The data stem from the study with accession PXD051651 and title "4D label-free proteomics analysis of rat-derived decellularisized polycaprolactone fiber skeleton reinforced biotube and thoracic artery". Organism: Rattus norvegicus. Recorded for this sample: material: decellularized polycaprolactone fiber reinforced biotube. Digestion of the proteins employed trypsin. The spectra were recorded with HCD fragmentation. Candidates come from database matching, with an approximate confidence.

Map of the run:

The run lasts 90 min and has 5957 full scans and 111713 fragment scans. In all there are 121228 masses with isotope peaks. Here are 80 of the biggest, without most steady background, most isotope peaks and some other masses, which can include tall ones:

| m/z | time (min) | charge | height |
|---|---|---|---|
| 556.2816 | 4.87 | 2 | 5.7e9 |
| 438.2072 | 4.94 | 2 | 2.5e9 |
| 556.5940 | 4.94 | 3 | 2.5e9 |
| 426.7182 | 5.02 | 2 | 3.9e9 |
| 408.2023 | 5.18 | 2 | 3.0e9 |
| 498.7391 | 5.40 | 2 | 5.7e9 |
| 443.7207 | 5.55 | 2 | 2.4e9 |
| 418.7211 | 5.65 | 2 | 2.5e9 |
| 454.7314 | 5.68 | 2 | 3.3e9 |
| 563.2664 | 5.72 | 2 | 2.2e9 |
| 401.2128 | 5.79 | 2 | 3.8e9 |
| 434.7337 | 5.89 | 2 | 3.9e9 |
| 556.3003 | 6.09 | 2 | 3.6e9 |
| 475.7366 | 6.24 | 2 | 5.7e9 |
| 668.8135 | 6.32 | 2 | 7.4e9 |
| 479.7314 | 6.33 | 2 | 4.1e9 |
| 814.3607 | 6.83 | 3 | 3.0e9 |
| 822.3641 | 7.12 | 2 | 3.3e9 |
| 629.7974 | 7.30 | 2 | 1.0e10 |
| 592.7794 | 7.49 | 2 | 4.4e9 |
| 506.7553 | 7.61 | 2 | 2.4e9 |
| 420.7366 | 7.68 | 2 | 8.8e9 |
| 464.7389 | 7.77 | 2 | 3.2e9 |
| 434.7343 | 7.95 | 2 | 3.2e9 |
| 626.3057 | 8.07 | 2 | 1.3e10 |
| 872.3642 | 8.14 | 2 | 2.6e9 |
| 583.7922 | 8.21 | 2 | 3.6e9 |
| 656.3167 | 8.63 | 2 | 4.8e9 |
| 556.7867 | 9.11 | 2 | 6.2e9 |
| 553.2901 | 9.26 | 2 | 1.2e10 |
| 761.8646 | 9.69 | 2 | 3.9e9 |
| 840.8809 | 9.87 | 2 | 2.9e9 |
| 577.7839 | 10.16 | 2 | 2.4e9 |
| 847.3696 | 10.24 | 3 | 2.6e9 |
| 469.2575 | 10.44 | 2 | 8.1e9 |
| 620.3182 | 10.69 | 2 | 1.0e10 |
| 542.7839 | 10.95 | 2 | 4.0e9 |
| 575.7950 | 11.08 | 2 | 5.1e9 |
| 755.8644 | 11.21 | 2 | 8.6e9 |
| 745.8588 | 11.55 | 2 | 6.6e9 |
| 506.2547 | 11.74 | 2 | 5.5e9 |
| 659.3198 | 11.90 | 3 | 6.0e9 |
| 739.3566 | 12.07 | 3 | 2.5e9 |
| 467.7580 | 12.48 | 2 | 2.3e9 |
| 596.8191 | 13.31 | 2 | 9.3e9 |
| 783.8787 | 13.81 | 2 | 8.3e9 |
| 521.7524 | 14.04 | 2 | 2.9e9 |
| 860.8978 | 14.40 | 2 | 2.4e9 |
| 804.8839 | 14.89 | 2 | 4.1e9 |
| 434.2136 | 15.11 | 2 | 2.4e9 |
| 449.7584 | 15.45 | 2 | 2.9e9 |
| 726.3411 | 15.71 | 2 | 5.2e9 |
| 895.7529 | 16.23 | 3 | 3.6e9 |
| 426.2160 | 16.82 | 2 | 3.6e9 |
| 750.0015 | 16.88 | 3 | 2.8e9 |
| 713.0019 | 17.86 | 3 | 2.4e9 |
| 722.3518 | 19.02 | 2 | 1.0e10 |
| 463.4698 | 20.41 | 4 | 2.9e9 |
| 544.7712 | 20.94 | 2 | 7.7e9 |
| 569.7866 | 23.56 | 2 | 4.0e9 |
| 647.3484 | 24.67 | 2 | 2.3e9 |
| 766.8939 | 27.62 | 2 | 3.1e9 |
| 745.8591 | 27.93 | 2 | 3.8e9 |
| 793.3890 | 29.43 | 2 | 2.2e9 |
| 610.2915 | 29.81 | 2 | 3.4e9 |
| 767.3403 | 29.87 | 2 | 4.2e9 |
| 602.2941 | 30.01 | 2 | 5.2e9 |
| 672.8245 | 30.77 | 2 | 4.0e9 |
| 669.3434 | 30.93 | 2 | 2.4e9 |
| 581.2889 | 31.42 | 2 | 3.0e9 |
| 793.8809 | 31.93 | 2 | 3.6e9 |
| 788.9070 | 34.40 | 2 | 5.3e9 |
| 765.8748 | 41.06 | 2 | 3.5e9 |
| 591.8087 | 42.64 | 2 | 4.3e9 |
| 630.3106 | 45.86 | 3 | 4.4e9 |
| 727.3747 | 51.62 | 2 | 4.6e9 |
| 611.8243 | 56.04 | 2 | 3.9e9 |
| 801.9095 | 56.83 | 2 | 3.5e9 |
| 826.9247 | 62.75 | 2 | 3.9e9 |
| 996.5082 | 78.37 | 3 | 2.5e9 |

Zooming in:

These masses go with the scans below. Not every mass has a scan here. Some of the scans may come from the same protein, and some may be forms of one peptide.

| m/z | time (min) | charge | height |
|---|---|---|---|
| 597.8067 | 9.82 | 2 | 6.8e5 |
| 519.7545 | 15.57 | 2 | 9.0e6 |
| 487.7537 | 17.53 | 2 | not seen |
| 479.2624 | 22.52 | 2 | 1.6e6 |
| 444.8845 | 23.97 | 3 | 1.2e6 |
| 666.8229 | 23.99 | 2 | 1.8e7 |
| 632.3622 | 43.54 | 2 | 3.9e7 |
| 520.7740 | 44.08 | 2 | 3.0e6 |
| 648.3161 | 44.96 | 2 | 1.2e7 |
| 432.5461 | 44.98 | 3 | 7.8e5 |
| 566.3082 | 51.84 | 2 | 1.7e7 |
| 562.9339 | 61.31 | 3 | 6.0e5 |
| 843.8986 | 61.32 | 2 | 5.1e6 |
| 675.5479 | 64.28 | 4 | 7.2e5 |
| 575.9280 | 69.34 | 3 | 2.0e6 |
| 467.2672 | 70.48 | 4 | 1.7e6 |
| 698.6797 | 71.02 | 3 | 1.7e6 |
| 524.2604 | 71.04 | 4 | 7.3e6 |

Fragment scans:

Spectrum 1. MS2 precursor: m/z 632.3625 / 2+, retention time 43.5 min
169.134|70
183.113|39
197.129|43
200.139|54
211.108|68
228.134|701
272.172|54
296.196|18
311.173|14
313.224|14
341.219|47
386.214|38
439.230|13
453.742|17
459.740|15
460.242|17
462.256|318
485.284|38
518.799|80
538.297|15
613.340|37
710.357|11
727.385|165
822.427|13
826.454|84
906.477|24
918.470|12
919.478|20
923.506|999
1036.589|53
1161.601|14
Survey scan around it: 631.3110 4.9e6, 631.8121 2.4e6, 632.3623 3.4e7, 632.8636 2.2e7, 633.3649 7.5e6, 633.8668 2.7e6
Candidate: LNIPVNQVNPR (high, 99%)
Peaks accounted for:
  169.134 internal PV-CO
  197.129 internal PV
  200.139 a2
  211.108 b2-NH3
  228.134 b2
  272.172 y2
  311.173 internal PVN
  313.224 a3
  341.219 b3
  386.214 y3
  439.230 internal PVNQ
  453.742 y8-NH3++
  462.256 y8++
  485.284 y4
  518.799 y9++
  538.297 internal PVNQV
  613.340 y5
  710.357 y6-NH3
  727.385 y6
  826.454 y7
  906.477 y8-NH3
  923.506 y8
  1036.589 y9

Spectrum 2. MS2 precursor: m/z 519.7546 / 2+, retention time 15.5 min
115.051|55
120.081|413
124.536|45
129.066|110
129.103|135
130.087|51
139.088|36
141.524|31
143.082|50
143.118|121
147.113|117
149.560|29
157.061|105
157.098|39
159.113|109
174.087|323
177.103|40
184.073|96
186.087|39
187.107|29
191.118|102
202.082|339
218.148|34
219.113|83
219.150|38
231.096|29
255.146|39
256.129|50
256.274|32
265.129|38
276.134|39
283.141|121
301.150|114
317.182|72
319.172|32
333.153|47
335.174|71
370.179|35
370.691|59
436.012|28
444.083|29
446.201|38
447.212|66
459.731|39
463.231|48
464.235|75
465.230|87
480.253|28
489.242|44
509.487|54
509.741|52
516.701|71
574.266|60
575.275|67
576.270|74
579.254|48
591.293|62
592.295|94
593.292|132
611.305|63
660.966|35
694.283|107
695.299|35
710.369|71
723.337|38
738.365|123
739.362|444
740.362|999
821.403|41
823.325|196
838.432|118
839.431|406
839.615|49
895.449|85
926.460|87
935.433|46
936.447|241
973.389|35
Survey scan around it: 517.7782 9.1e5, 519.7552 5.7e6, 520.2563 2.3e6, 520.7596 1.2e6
Candidate: NSVFQQGMK (high, 99%)
Peaks accounted for:
  120.081 imm F
  129.103 y1-H2O
  130.087 y1-NH3
  147.113 y1
  174.087 a2
  184.073 b2-H2O
  202.082 b2
  283.141 b3-H2O
  301.150 b3
  335.174 y3
  446.201 y4-NH3
  463.231 y4
  574.266 y5-NH3
  576.270 b5
  591.293 y5
  738.365 y6

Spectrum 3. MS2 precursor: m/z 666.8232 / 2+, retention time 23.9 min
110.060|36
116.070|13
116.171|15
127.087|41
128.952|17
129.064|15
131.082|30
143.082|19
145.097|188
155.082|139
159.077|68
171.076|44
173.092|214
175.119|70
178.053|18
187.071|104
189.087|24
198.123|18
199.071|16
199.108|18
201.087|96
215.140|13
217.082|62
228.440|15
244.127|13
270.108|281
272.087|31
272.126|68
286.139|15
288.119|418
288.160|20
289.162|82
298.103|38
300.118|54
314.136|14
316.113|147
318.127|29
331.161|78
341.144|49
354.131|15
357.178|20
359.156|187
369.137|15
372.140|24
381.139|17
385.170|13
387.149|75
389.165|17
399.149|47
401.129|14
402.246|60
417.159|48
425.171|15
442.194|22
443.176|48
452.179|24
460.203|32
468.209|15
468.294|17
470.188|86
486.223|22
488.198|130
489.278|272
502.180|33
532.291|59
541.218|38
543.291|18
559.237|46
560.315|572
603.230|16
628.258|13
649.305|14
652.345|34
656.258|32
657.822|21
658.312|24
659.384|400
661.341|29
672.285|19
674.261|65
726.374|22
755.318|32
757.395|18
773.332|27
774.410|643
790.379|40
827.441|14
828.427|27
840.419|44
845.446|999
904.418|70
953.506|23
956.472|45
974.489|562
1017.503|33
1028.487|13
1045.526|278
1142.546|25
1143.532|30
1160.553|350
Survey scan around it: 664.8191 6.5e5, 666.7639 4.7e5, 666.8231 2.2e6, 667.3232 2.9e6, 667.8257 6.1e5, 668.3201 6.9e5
Candidate: ATDAEADVASLNR (high, 99%)
Peaks accounted for:
  131.082 internal AS-CO
  145.097 a2
  155.082 b2-H2O
  159.077 internal AS
  173.092 b2
  175.119 y1
  187.071 internal DA
  189.087 internal TD-CO
  199.071 internal TD-H2O
  201.087 internal AE
  217.082 internal TD
  270.108 b3-H2O
  272.126 internal AEA
  286.139 internal ADV
  288.119 b3
  289.162 y2
  298.103 internal DAE-H2O
  316.113 internal DAE
  331.161 a4
  341.144 b4-H2O
  357.178 internal ADVA
  359.156 b4
  387.149 internal DAEA
  402.246 y3
  417.159 internal TDAE
  460.203 a5
  470.188 b5-H2O
  488.198 b5
  489.278 y4
  543.291 y5-NH3
  559.237 b6
  560.315 y5
  656.258 b7-H2O
  657.822 precursor-H2O++
  658.312 precursor-NH3++
  659.384 y6
  674.261 b7
  755.318 b8-H2O
  773.332 b8
  774.410 y7
  827.441 y8-H2O
  828.427 y8-NH3
  845.446 y8
  956.472 y9-H2O
  974.489 y9
  1045.526 y10
  1142.546 y11-H2O
  1143.532 y11-NH3
  1160.553 y11

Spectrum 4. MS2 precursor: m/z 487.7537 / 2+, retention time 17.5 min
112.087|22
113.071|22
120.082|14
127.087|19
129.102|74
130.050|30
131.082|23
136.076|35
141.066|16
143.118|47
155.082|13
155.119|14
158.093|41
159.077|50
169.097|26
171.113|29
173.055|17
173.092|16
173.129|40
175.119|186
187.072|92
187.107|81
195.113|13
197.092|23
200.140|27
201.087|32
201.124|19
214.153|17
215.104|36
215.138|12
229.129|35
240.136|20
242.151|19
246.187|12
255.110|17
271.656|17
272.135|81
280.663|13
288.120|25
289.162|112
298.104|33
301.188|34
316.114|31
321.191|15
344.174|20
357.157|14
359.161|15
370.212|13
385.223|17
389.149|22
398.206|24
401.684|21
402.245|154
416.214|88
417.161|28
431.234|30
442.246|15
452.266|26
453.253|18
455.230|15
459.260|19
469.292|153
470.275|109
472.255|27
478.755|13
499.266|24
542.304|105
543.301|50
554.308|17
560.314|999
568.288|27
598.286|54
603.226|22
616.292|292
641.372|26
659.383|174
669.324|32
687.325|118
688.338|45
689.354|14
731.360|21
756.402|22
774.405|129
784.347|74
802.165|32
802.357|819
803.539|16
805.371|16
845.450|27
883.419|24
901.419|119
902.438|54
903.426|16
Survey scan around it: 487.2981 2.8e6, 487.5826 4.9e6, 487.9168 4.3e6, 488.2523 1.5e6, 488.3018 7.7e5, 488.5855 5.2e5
Compared with scan 3, this peptide measures about 358.14 Da lighter. The peaks in common include scan 3's y1, y2, y3, y5, y6, y7 and y8. Shifted by that mass: that scan's b7 to 316.114 (b3 here).
Candidate: EADVASLNR (fairly high, 90%)
Peaks accounted for:
  112.087 imm R-NH3
  158.093 y1-NH3
  173.092 a2
  175.119 y1
  201.087 b2
  271.656 y5-H2O++
  272.135 y2-NH3
  280.663 y5++
  288.120 a3
  289.162 y2
  298.104 b3-H2O
  316.114 b3
  321.191 y6-H2O++
  385.223 y3-NH3
  402.245 y3
  472.255 y4-NH3
  542.304 y5-H2O
  560.314 y5
  641.372 y6-H2O
  659.383 y6
  756.402 y7-H2O
  774.405 y7
  845.450 y8

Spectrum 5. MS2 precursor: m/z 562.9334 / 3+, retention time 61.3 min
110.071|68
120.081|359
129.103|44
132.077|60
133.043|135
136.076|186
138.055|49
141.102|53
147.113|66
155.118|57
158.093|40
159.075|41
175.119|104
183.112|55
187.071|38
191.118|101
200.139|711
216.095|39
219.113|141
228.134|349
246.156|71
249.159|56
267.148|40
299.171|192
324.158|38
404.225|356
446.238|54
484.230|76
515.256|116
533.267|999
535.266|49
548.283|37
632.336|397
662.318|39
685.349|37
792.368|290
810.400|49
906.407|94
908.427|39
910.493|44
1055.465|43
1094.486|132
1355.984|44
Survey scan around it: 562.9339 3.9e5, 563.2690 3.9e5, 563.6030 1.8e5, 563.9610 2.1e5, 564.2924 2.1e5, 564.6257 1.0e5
Candidate: NIAFFSTNC[Carbamidomethyl]VEGTAR (high, 99%)
Peaks accounted for:
  120.081 imm F
  133.043 imm C(cam)
  158.093 y1-NH3
  159.075 internal GT
  175.119 y1
  187.071 internal EG
  191.118 internal AF-CO
  200.139 a2
  219.113 internal AF
  228.134 b2
  246.156 y2
  299.171 b3
  404.225 y4
  446.238 b4
  515.256 y5-H2O
  533.267 y5
  632.336 y6
  792.368 y7
  906.407 y8
  1055.465 b9
  1094.486 y10

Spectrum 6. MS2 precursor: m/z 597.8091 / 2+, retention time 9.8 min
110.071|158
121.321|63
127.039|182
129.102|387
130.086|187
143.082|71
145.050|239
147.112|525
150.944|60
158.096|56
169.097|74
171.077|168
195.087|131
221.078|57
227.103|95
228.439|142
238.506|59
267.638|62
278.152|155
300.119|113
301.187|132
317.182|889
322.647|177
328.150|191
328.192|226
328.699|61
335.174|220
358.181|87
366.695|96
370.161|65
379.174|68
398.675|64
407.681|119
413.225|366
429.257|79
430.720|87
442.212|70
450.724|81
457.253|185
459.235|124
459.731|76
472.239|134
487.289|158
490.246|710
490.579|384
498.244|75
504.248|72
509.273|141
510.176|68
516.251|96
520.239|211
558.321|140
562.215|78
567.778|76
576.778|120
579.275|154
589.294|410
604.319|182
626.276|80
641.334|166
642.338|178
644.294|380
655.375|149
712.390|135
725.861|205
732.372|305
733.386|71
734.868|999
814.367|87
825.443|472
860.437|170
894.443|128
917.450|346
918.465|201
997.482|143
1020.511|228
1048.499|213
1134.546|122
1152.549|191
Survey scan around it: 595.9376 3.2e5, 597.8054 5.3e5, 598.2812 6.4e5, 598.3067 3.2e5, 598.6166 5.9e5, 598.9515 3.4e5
Against scan 2, this peptide measures about 156.11 Da heavier. Recurring here: that scan's y1 and y3. Moved by the same mass: that scan's b3 to 457.253 (b4 here), b5 to 732.372 (b6 here).
Candidate: RNSVFQQGMK (fairly high, 90%)
Peaks accounted for:
  129.102 y1-H2O
  130.086 y1-NH3
  147.112 y1
  278.152 y2
  335.174 y3
  358.181 b3
  366.695 b6++
  429.257 a4
  430.720 b7++
  450.724 b8-NH3++
  457.253 b4
  459.235 b8++
  589.294 precursor-NH3++
  604.319 b5
  732.372 b6
  860.437 b7
  917.450 b8
  1020.511 y9-H2O
  1048.499 b9

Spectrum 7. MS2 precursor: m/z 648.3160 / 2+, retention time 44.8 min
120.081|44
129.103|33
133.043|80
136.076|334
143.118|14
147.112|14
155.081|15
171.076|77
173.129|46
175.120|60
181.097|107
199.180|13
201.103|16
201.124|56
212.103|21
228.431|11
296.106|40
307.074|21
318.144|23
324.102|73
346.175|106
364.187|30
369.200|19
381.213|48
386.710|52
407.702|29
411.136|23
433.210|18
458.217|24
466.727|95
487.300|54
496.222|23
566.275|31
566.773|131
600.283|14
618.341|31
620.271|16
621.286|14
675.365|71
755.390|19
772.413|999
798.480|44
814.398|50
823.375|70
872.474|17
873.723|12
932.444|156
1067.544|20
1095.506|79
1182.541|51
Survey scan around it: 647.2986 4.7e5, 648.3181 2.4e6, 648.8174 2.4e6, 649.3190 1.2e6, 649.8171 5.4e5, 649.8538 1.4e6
Candidate: LSYC[Carbamidomethyl]PGMGAALR (high, 99%)
Peaks accounted for:
  133.043 imm C(cam)
  136.076 imm Y
  155.081 internal PG
  173.129 a2
  175.120 y1
  201.124 b2
  296.106 internal YC[Carbamidomethyl]-CO
  324.102 internal YC[Carbamidomethyl]
  346.175 b3-H2O
  364.187 b3
  386.710 y8++
  411.136 internal SYC[Carbamidomethyl]
  458.217 y9-NH3++
  466.727 y9++
  487.300 y5
  618.341 y6
  675.365 y7
  755.390 y8-NH3
  772.413 y8
  932.444 y9
  1095.506 y10
  1182.541 y11

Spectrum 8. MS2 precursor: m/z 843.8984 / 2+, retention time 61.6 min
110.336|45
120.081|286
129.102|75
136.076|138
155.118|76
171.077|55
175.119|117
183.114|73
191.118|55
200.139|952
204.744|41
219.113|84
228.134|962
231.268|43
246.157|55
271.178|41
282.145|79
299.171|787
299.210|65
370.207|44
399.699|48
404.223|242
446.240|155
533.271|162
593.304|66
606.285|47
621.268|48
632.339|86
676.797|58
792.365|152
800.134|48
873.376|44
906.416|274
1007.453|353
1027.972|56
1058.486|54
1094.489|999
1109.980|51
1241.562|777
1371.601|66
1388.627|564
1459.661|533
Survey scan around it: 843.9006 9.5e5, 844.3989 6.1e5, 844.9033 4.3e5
The same neutral mass as scan 5, at another charge and at about the same time. The peaks in common include that scan's y1, y2, y4, y5, y6, y7, y8 and y10.
Candidate: NIAFFSTNC[Carbamidomethyl]VEGTAR (high, 99%)
Peaks accounted for:
  120.081 imm F
  175.119 y1
  191.118 internal AF-CO
  200.139 a2
  219.113 internal AF
  228.134 b2
  246.157 y2
  271.178 a3
  282.145 b3-NH3
  299.171 b3
  404.223 y4
  446.240 b4
  533.271 y5
  593.304 b5
  632.339 y6
  792.365 y7
  906.416 y8
  1007.453 y9
  1094.489 y10
  1241.562 y11
  1371.601 y12-NH3
  1388.627 y12
  1459.661 y13

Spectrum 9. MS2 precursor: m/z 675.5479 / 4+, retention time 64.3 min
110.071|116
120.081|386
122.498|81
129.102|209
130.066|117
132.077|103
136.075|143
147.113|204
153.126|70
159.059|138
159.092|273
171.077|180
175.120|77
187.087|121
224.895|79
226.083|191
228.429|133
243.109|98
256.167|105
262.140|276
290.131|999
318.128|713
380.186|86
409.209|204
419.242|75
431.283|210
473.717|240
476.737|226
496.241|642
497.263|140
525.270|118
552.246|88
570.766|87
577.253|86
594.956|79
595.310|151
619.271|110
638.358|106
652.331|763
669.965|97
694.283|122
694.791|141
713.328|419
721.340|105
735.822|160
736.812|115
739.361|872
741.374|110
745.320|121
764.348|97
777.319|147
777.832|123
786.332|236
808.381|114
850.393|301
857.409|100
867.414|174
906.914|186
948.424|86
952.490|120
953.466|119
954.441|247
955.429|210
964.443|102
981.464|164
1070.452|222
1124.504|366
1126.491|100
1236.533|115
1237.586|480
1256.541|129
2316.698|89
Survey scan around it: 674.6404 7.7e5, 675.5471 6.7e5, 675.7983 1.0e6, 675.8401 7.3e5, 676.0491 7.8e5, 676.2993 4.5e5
Candidate: MWFDNQIHEADTTENQSGVSFDK (high, 99%)
Peaks accounted for:
  110.071 imm H
  120.081 imm F
  129.102 y1-H2O
  147.113 y1
  159.092 imm W
  243.109 internal NQ
  262.140 y2
  290.131 a2
  318.128 b2
  409.209 y3
  496.241 y4
  595.310 y5
  652.331 y6
  739.361 y7
  786.332 b13-H2O++
  850.393 y8-NH3
  867.414 y8
  964.443 y9-NH3
  981.464 y9

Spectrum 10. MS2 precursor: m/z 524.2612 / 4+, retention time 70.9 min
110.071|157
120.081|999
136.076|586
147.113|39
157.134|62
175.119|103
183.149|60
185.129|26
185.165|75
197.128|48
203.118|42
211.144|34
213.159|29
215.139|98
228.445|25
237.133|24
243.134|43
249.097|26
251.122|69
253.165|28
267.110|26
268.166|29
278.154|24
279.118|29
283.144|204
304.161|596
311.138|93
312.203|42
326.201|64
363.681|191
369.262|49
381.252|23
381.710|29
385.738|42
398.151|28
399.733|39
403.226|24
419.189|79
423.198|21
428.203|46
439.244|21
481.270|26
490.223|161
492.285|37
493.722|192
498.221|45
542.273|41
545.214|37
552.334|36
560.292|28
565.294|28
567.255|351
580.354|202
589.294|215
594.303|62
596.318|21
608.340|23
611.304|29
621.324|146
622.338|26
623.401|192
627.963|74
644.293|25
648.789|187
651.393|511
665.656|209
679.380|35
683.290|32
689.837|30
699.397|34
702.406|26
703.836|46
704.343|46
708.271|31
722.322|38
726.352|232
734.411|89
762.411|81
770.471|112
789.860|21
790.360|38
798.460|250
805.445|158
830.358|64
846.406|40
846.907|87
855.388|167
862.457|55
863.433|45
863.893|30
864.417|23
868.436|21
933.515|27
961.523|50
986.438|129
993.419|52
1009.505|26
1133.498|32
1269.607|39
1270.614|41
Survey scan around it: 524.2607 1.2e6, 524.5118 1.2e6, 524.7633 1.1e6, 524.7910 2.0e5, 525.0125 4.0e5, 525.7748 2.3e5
Candidate: VLRPGGAFYFMEHVADER (high, 99%)
Peaks accounted for:
  110.071 imm H
  120.081 imm F
  136.076 imm Y
  175.119 y1
  185.165 a2
  213.159 b2
  237.133 internal HV
  249.097 internal EH-H2O
  251.122 internal FM-CO
  253.165 b5-H2O++
  267.110 internal EH
  279.118 internal FM
  283.144 internal FY-CO
  304.161 y2
  311.138 internal FY
  326.201 b7++
  363.681 y6++
  369.262 b3
  398.151 internal MEH
  399.733 b8++
  419.189 y3
  423.198 internal HVAD
  428.203 y7++
  481.270 b9++
  490.223 y4
  493.722 y8++
  545.214 internal FMEH
  567.255 y9++
  580.354 b6
  589.294 y5
  623.401 a7
  627.963 y16+++
  648.789 y10++
  651.393 b7
  665.656 y17+++
  722.322 y11++
  726.352 y6
  770.471 a8
  798.460 b8
  855.388 y7
  961.523 b9
  986.438 y8
  1133.498 y9

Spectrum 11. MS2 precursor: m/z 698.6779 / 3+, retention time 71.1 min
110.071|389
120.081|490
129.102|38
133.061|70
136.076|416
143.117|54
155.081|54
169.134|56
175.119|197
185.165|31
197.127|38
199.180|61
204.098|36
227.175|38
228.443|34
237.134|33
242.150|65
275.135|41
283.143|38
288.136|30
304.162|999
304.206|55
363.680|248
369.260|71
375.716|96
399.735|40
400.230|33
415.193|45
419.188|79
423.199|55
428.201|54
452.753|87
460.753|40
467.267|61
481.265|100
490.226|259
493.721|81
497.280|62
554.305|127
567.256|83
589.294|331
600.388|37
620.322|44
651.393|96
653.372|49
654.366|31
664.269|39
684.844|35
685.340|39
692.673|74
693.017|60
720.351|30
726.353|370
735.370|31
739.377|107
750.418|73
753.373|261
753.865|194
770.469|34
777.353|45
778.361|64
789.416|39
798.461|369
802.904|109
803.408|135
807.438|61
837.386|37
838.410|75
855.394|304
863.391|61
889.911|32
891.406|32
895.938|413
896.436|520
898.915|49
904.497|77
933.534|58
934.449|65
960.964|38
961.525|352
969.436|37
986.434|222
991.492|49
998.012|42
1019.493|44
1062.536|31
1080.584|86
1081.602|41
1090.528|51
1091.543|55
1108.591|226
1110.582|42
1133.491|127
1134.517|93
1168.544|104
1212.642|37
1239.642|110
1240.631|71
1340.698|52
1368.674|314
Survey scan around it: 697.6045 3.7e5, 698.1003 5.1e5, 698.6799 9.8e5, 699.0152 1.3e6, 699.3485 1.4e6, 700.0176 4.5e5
The same neutral mass as scan 10, in a different charge state and at about the same time. The peaks in common include that scan's y5, y6, y6++, y7, y7++, y8, y8++ and y9++.
Candidate: VLRPGGAFYFMEHVADER (high, 99%)
Peaks accounted for:
  110.071 imm H
  120.081 imm F
  136.076 imm Y
  155.081 internal PG
  175.119 y1
  185.165 a2
  237.134 internal HV
  304.162 y2
  363.680 y6++
  369.260 b3
  399.735 b8++
  419.188 y3
  423.199 internal HVAD
  428.201 y7++
  481.265 b9++
  490.226 y4
  493.721 y8++
  567.256 y9++
  589.294 y5
  620.322 b11++
  651.393 b7
  684.844 b12++
  685.340 b12++ 13C
  692.673 precursor-H2O+++
  726.353 y6
  753.373 b13++
  770.469 a8
  777.353 y13-H2O++
  798.461 b8
  802.904 b14++
  803.408 b14++ 13C
  837.386 y7-H2O
  855.394 y7
  863.391 y15++
  895.938 b16++
  896.436 b16++ 13C
  933.534 a9
  961.525 b9
  986.434 y8
  1108.591 b10
  1239.642 b11
  1368.674 b12

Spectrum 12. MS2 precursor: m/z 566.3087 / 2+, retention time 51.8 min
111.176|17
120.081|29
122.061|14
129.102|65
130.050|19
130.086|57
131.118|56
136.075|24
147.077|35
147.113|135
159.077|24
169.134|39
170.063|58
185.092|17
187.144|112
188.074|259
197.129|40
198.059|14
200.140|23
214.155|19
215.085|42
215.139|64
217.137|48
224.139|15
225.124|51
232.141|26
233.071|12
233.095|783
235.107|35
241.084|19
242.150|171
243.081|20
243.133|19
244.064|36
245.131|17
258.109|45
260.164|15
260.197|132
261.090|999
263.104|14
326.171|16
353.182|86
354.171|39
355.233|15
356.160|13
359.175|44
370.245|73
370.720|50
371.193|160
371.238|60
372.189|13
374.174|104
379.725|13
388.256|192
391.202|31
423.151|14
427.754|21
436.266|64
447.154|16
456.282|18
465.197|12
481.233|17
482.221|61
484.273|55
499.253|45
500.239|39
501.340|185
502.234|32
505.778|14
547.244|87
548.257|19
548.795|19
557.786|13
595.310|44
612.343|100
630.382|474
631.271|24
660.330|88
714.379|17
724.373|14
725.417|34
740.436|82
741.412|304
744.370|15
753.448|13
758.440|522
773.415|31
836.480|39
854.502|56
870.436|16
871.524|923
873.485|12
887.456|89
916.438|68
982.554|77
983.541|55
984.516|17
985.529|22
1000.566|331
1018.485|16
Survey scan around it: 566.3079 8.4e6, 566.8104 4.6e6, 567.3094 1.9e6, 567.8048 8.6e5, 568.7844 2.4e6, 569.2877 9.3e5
Candidate: MELQEIQLK (low, 50%); or MEIQEIQLK (low, 50%)
Fragments explained for the leading candidate:
  129.102 y1-H2O
  130.086 y1-NH3
  147.113 y1
  214.155 internal LQ-CO
  215.139 internal EL-CO
  225.124 internal EL-H2O
  233.095 a2
  242.150 internal LQ
  243.081 b2-H2O
  243.133 internal EL
  258.109 internal QE
  260.197 y2
  261.090 b2
  353.182 internal ELQ-H2O
  355.233 internal IQL
  356.160 b3-H2O
  370.245 y3-H2O
  370.720 y6-H2O++
  371.193 internal ELQ
  374.174 b3
  379.725 y6++
  388.256 y3
  427.754 y7-NH3++
  436.266 y7++
  484.273 internal LQEI
  499.253 internal QEIQ
  500.239 internal ELQE
  501.340 y4
  502.234 b4
  630.382 y5
  631.271 b5
  740.436 y6-H2O
  741.412 y6-NH3
  758.440 y6
  854.502 y7-NH3
  871.524 y7
  982.554 y8-H2O
  983.541 y8-NH3
  1000.566 y8

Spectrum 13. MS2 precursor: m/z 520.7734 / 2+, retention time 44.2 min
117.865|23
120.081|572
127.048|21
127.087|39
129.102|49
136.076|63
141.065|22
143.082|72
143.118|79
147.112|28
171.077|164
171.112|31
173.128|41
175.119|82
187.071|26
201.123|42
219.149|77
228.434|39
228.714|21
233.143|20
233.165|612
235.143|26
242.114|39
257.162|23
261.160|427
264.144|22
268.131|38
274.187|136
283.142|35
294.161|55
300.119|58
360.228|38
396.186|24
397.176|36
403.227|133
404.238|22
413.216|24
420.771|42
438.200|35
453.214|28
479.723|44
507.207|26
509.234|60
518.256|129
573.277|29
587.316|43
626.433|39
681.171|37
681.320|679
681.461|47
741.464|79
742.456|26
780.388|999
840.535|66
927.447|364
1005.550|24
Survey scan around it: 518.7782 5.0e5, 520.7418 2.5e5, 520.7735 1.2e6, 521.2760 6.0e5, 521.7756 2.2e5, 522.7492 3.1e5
Candidate: IFVYDEVR (high, 99%)
Peaks accounted for:
  120.081 imm F
  136.076 imm Y
  175.119 y1
  233.165 a2
  257.162 y2-NH3
  261.160 b2
  274.187 y2
  360.228 b3
  403.227 y3
  507.207 internal VYDE
  518.256 y4
  681.320 y5
  780.388 y6
  927.447 y7

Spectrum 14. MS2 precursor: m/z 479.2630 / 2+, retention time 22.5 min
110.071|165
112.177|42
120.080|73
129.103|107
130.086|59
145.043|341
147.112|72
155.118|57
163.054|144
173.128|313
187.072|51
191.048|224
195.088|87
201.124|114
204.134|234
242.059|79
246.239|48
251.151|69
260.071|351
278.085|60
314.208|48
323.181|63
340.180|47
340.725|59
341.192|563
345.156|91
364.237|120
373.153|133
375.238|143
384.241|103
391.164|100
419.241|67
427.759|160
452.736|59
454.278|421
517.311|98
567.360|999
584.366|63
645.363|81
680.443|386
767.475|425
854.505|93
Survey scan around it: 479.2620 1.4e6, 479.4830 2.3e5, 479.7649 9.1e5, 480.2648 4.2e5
Candidate: CSSILLHGK (high, 99%)
Peaks accounted for:
  110.071 imm H
  129.103 y1-H2O
  130.086 y1-NH3
  147.112 y1
  163.054 a2
  173.128 internal SI-CO
  191.048 b2
  195.088 internal HG
  201.124 internal SI
  204.134 y2
  251.151 internal LH
  260.071 b3-H2O
  314.208 internal SIL
  323.181 y3-H2O
  340.725 y6++
  341.192 y3
  373.153 b4-H2O
  375.238 y7-H2O++
  384.241 y7++
  391.164 b4
  419.241 y8-NH3++
  427.759 y8++
  454.278 y4
  567.360 y5
  680.443 y6
  767.475 y7
  854.505 y8

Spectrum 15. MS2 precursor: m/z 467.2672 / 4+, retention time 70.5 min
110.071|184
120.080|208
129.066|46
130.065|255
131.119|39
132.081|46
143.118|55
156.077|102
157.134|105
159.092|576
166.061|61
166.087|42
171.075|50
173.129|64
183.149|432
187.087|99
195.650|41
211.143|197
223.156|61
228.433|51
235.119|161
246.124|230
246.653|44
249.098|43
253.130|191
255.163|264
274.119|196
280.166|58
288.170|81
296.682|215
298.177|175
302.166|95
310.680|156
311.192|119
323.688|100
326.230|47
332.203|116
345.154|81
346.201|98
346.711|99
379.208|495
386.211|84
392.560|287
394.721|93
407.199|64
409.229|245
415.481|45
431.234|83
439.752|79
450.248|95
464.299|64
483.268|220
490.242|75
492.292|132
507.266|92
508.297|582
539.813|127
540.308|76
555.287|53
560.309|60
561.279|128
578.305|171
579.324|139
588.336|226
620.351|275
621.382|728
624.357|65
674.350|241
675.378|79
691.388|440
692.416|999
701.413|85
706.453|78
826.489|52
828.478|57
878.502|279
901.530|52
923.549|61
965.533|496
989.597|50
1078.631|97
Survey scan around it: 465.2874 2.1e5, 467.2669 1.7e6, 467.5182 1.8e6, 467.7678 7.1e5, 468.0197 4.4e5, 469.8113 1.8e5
Candidate: LQHIQAPLSWALVRPH (high, 99%)
Peaks accounted for:
  110.071 imm H
  156.077 y1
  159.092 imm W
  183.149 internal PL-CO
  211.143 internal PL
  235.119 y2-H2O
  246.124 internal SW-CO
  246.653 b4++
  253.130 y2
  274.119 internal SW
  280.166 internal PLS-H2O
  298.177 internal PLS
  302.166 b5-NH3++
  310.680 b5++
  311.192 y5++
  345.154 internal SWA
  346.201 b6++
  346.711 y6++
  379.208 b3
  386.211 b7-NH3++
  392.560 y10+++
  394.721 b7++
  409.229 y3
  431.234 y7-NH3++
  439.752 y7++
  450.248 internal HIQA
  464.299 a4
  483.268 y8++
  492.292 b4
  507.266 internal QHIQ
  508.297 y4
  539.813 y9++
  579.324 y10-H2O++
  588.336 y10++
  620.351 b5
  621.382 y5
  674.350 b6-NH3
  691.388 b6
  692.416 y6
  878.502 y7
  901.530 b8
  965.533 y8
  1078.631 y9

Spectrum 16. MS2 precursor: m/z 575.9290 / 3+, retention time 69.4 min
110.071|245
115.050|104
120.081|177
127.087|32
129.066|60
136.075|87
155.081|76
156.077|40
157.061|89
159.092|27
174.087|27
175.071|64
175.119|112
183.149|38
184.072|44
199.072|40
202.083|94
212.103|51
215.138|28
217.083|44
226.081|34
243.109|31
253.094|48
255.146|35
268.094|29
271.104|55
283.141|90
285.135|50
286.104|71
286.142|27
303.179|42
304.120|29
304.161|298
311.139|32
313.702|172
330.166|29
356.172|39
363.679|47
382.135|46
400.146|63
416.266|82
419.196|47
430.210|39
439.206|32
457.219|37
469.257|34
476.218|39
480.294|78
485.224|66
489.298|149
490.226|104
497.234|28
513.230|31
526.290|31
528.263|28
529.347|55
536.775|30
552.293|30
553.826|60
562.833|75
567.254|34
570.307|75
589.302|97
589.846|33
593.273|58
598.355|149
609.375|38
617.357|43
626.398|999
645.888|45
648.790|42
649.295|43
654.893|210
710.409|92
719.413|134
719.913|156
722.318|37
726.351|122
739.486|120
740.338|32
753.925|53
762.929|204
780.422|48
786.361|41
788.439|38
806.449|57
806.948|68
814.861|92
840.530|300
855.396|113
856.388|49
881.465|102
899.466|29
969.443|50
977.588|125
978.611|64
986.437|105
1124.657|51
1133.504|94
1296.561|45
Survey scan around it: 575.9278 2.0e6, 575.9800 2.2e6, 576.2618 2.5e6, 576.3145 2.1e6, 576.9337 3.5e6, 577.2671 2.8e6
Relative to scan 11, the neutral mass is about 368.25 Da lighter. Recurring here: scan 11's y3, y4, y5, y6, y6++, y7, y8 and y9++. Moved by the same mass: that scan's b7 to 283.141 (b4 here), b8 to 430.210 (b5 here), b9 to 593.273 (b6 here), b10 to 740.338 (b7 here).
Candidate: PGGAFYFMEHVADER (high, 99%)
Peaks accounted for:
  110.071 imm H
  120.081 imm F
  127.087 a2
  136.075 imm Y
  155.081 b2
  175.119 y1
  212.103 b3
  255.146 a4
  283.141 b4
  286.142 y5-H2O++
  304.161 y2
  363.679 y6++
  419.196 y3
  430.210 b5
  490.226 y4
  567.254 y9++
  589.302 y5
  593.273 b6
  648.790 y10++
  649.295 y10++ 13C
  722.318 y11++
  726.351 y6
  740.338 b7
  786.361 y13++
  814.861 y14++
  855.396 y7
  986.437 y8
  1133.504 y9
  1296.561 y10

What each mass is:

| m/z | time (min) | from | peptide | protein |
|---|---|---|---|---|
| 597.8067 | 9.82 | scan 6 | RNSVFQQGMK | Atp1a1 (or a close relative) |
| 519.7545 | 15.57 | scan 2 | NSVFQQGMK | Atp1a1 (or a close relative) |
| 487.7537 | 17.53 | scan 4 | EADVASLNR | Tpm1 (or a close relative) |
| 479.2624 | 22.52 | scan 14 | CSSILLHGK | Atp1a1 |
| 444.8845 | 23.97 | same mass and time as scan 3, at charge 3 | ATDAEADVASLNR | Tpm1 (or a close relative) |
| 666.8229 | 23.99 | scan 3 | ATDAEADVASLNR | Tpm1 (or a close relative) |
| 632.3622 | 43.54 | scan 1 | LNIPVNQVNPR | Atp1a1 |
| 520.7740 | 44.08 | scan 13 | IFVYDEVR | Atp1a1 |
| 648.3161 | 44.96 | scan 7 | LSYC[Carbamidomethyl]PGMGAALR | Atp1a1 |
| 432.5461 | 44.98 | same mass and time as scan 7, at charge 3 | LSYC[Carbamidomethyl]PGMGAALR | Atp1a1 |
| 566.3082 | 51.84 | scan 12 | MELQEIQLK (I or L uncertain) | Tpm1 (or a close relative) |
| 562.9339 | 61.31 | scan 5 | NIAFFSTNC[Carbamidomethyl]VEGTAR | Atp1a1 |
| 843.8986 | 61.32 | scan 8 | NIAFFSTNC[Carbamidomethyl]VEGTAR | Atp1a1 |
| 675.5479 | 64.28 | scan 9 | MWFDNQIHEADTTENQSGVSFDK | Atp1a1 |
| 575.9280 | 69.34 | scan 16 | PGGAFYFMEHVADER | Mettl7a |
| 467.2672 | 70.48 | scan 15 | LQHIQAPLSWALVRPH | Mettl7a |
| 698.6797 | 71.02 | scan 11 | VLRPGGAFYFMEHVADER | Mettl7a |
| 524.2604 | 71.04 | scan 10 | VLRPGGAFYFMEHVADER | Mettl7a |

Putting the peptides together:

- Scans 1, 2, 5, 6, 7, 8, 9, 13 and 14: 8 peptides of Sodium/potassium-transporting ATPase subunit alpha-1 (Atp1a1, P06685). These scans cover residues 241-255, 391-413, 518-526, 648-658, 941-950, 968-979 and 998-1005 of its 1023 residues. 2 of the peptides could also come from a close relative.
- Scans 3, 4 and 12: 3 peptides of Tropomyosin alpha-1 chain (Tpm1, P04692). These scans cover residues 78-90 and 141-149 of its 284 residues. Each could also come from a close relative.
- Scans 10, 11, 15 and 16: 3 peptides of Methyltransferase like 7A, isoform CRA_a (Mettl7a, A6KCI6). These scans cover residues 112-129 and 171-186 of its 193 residues.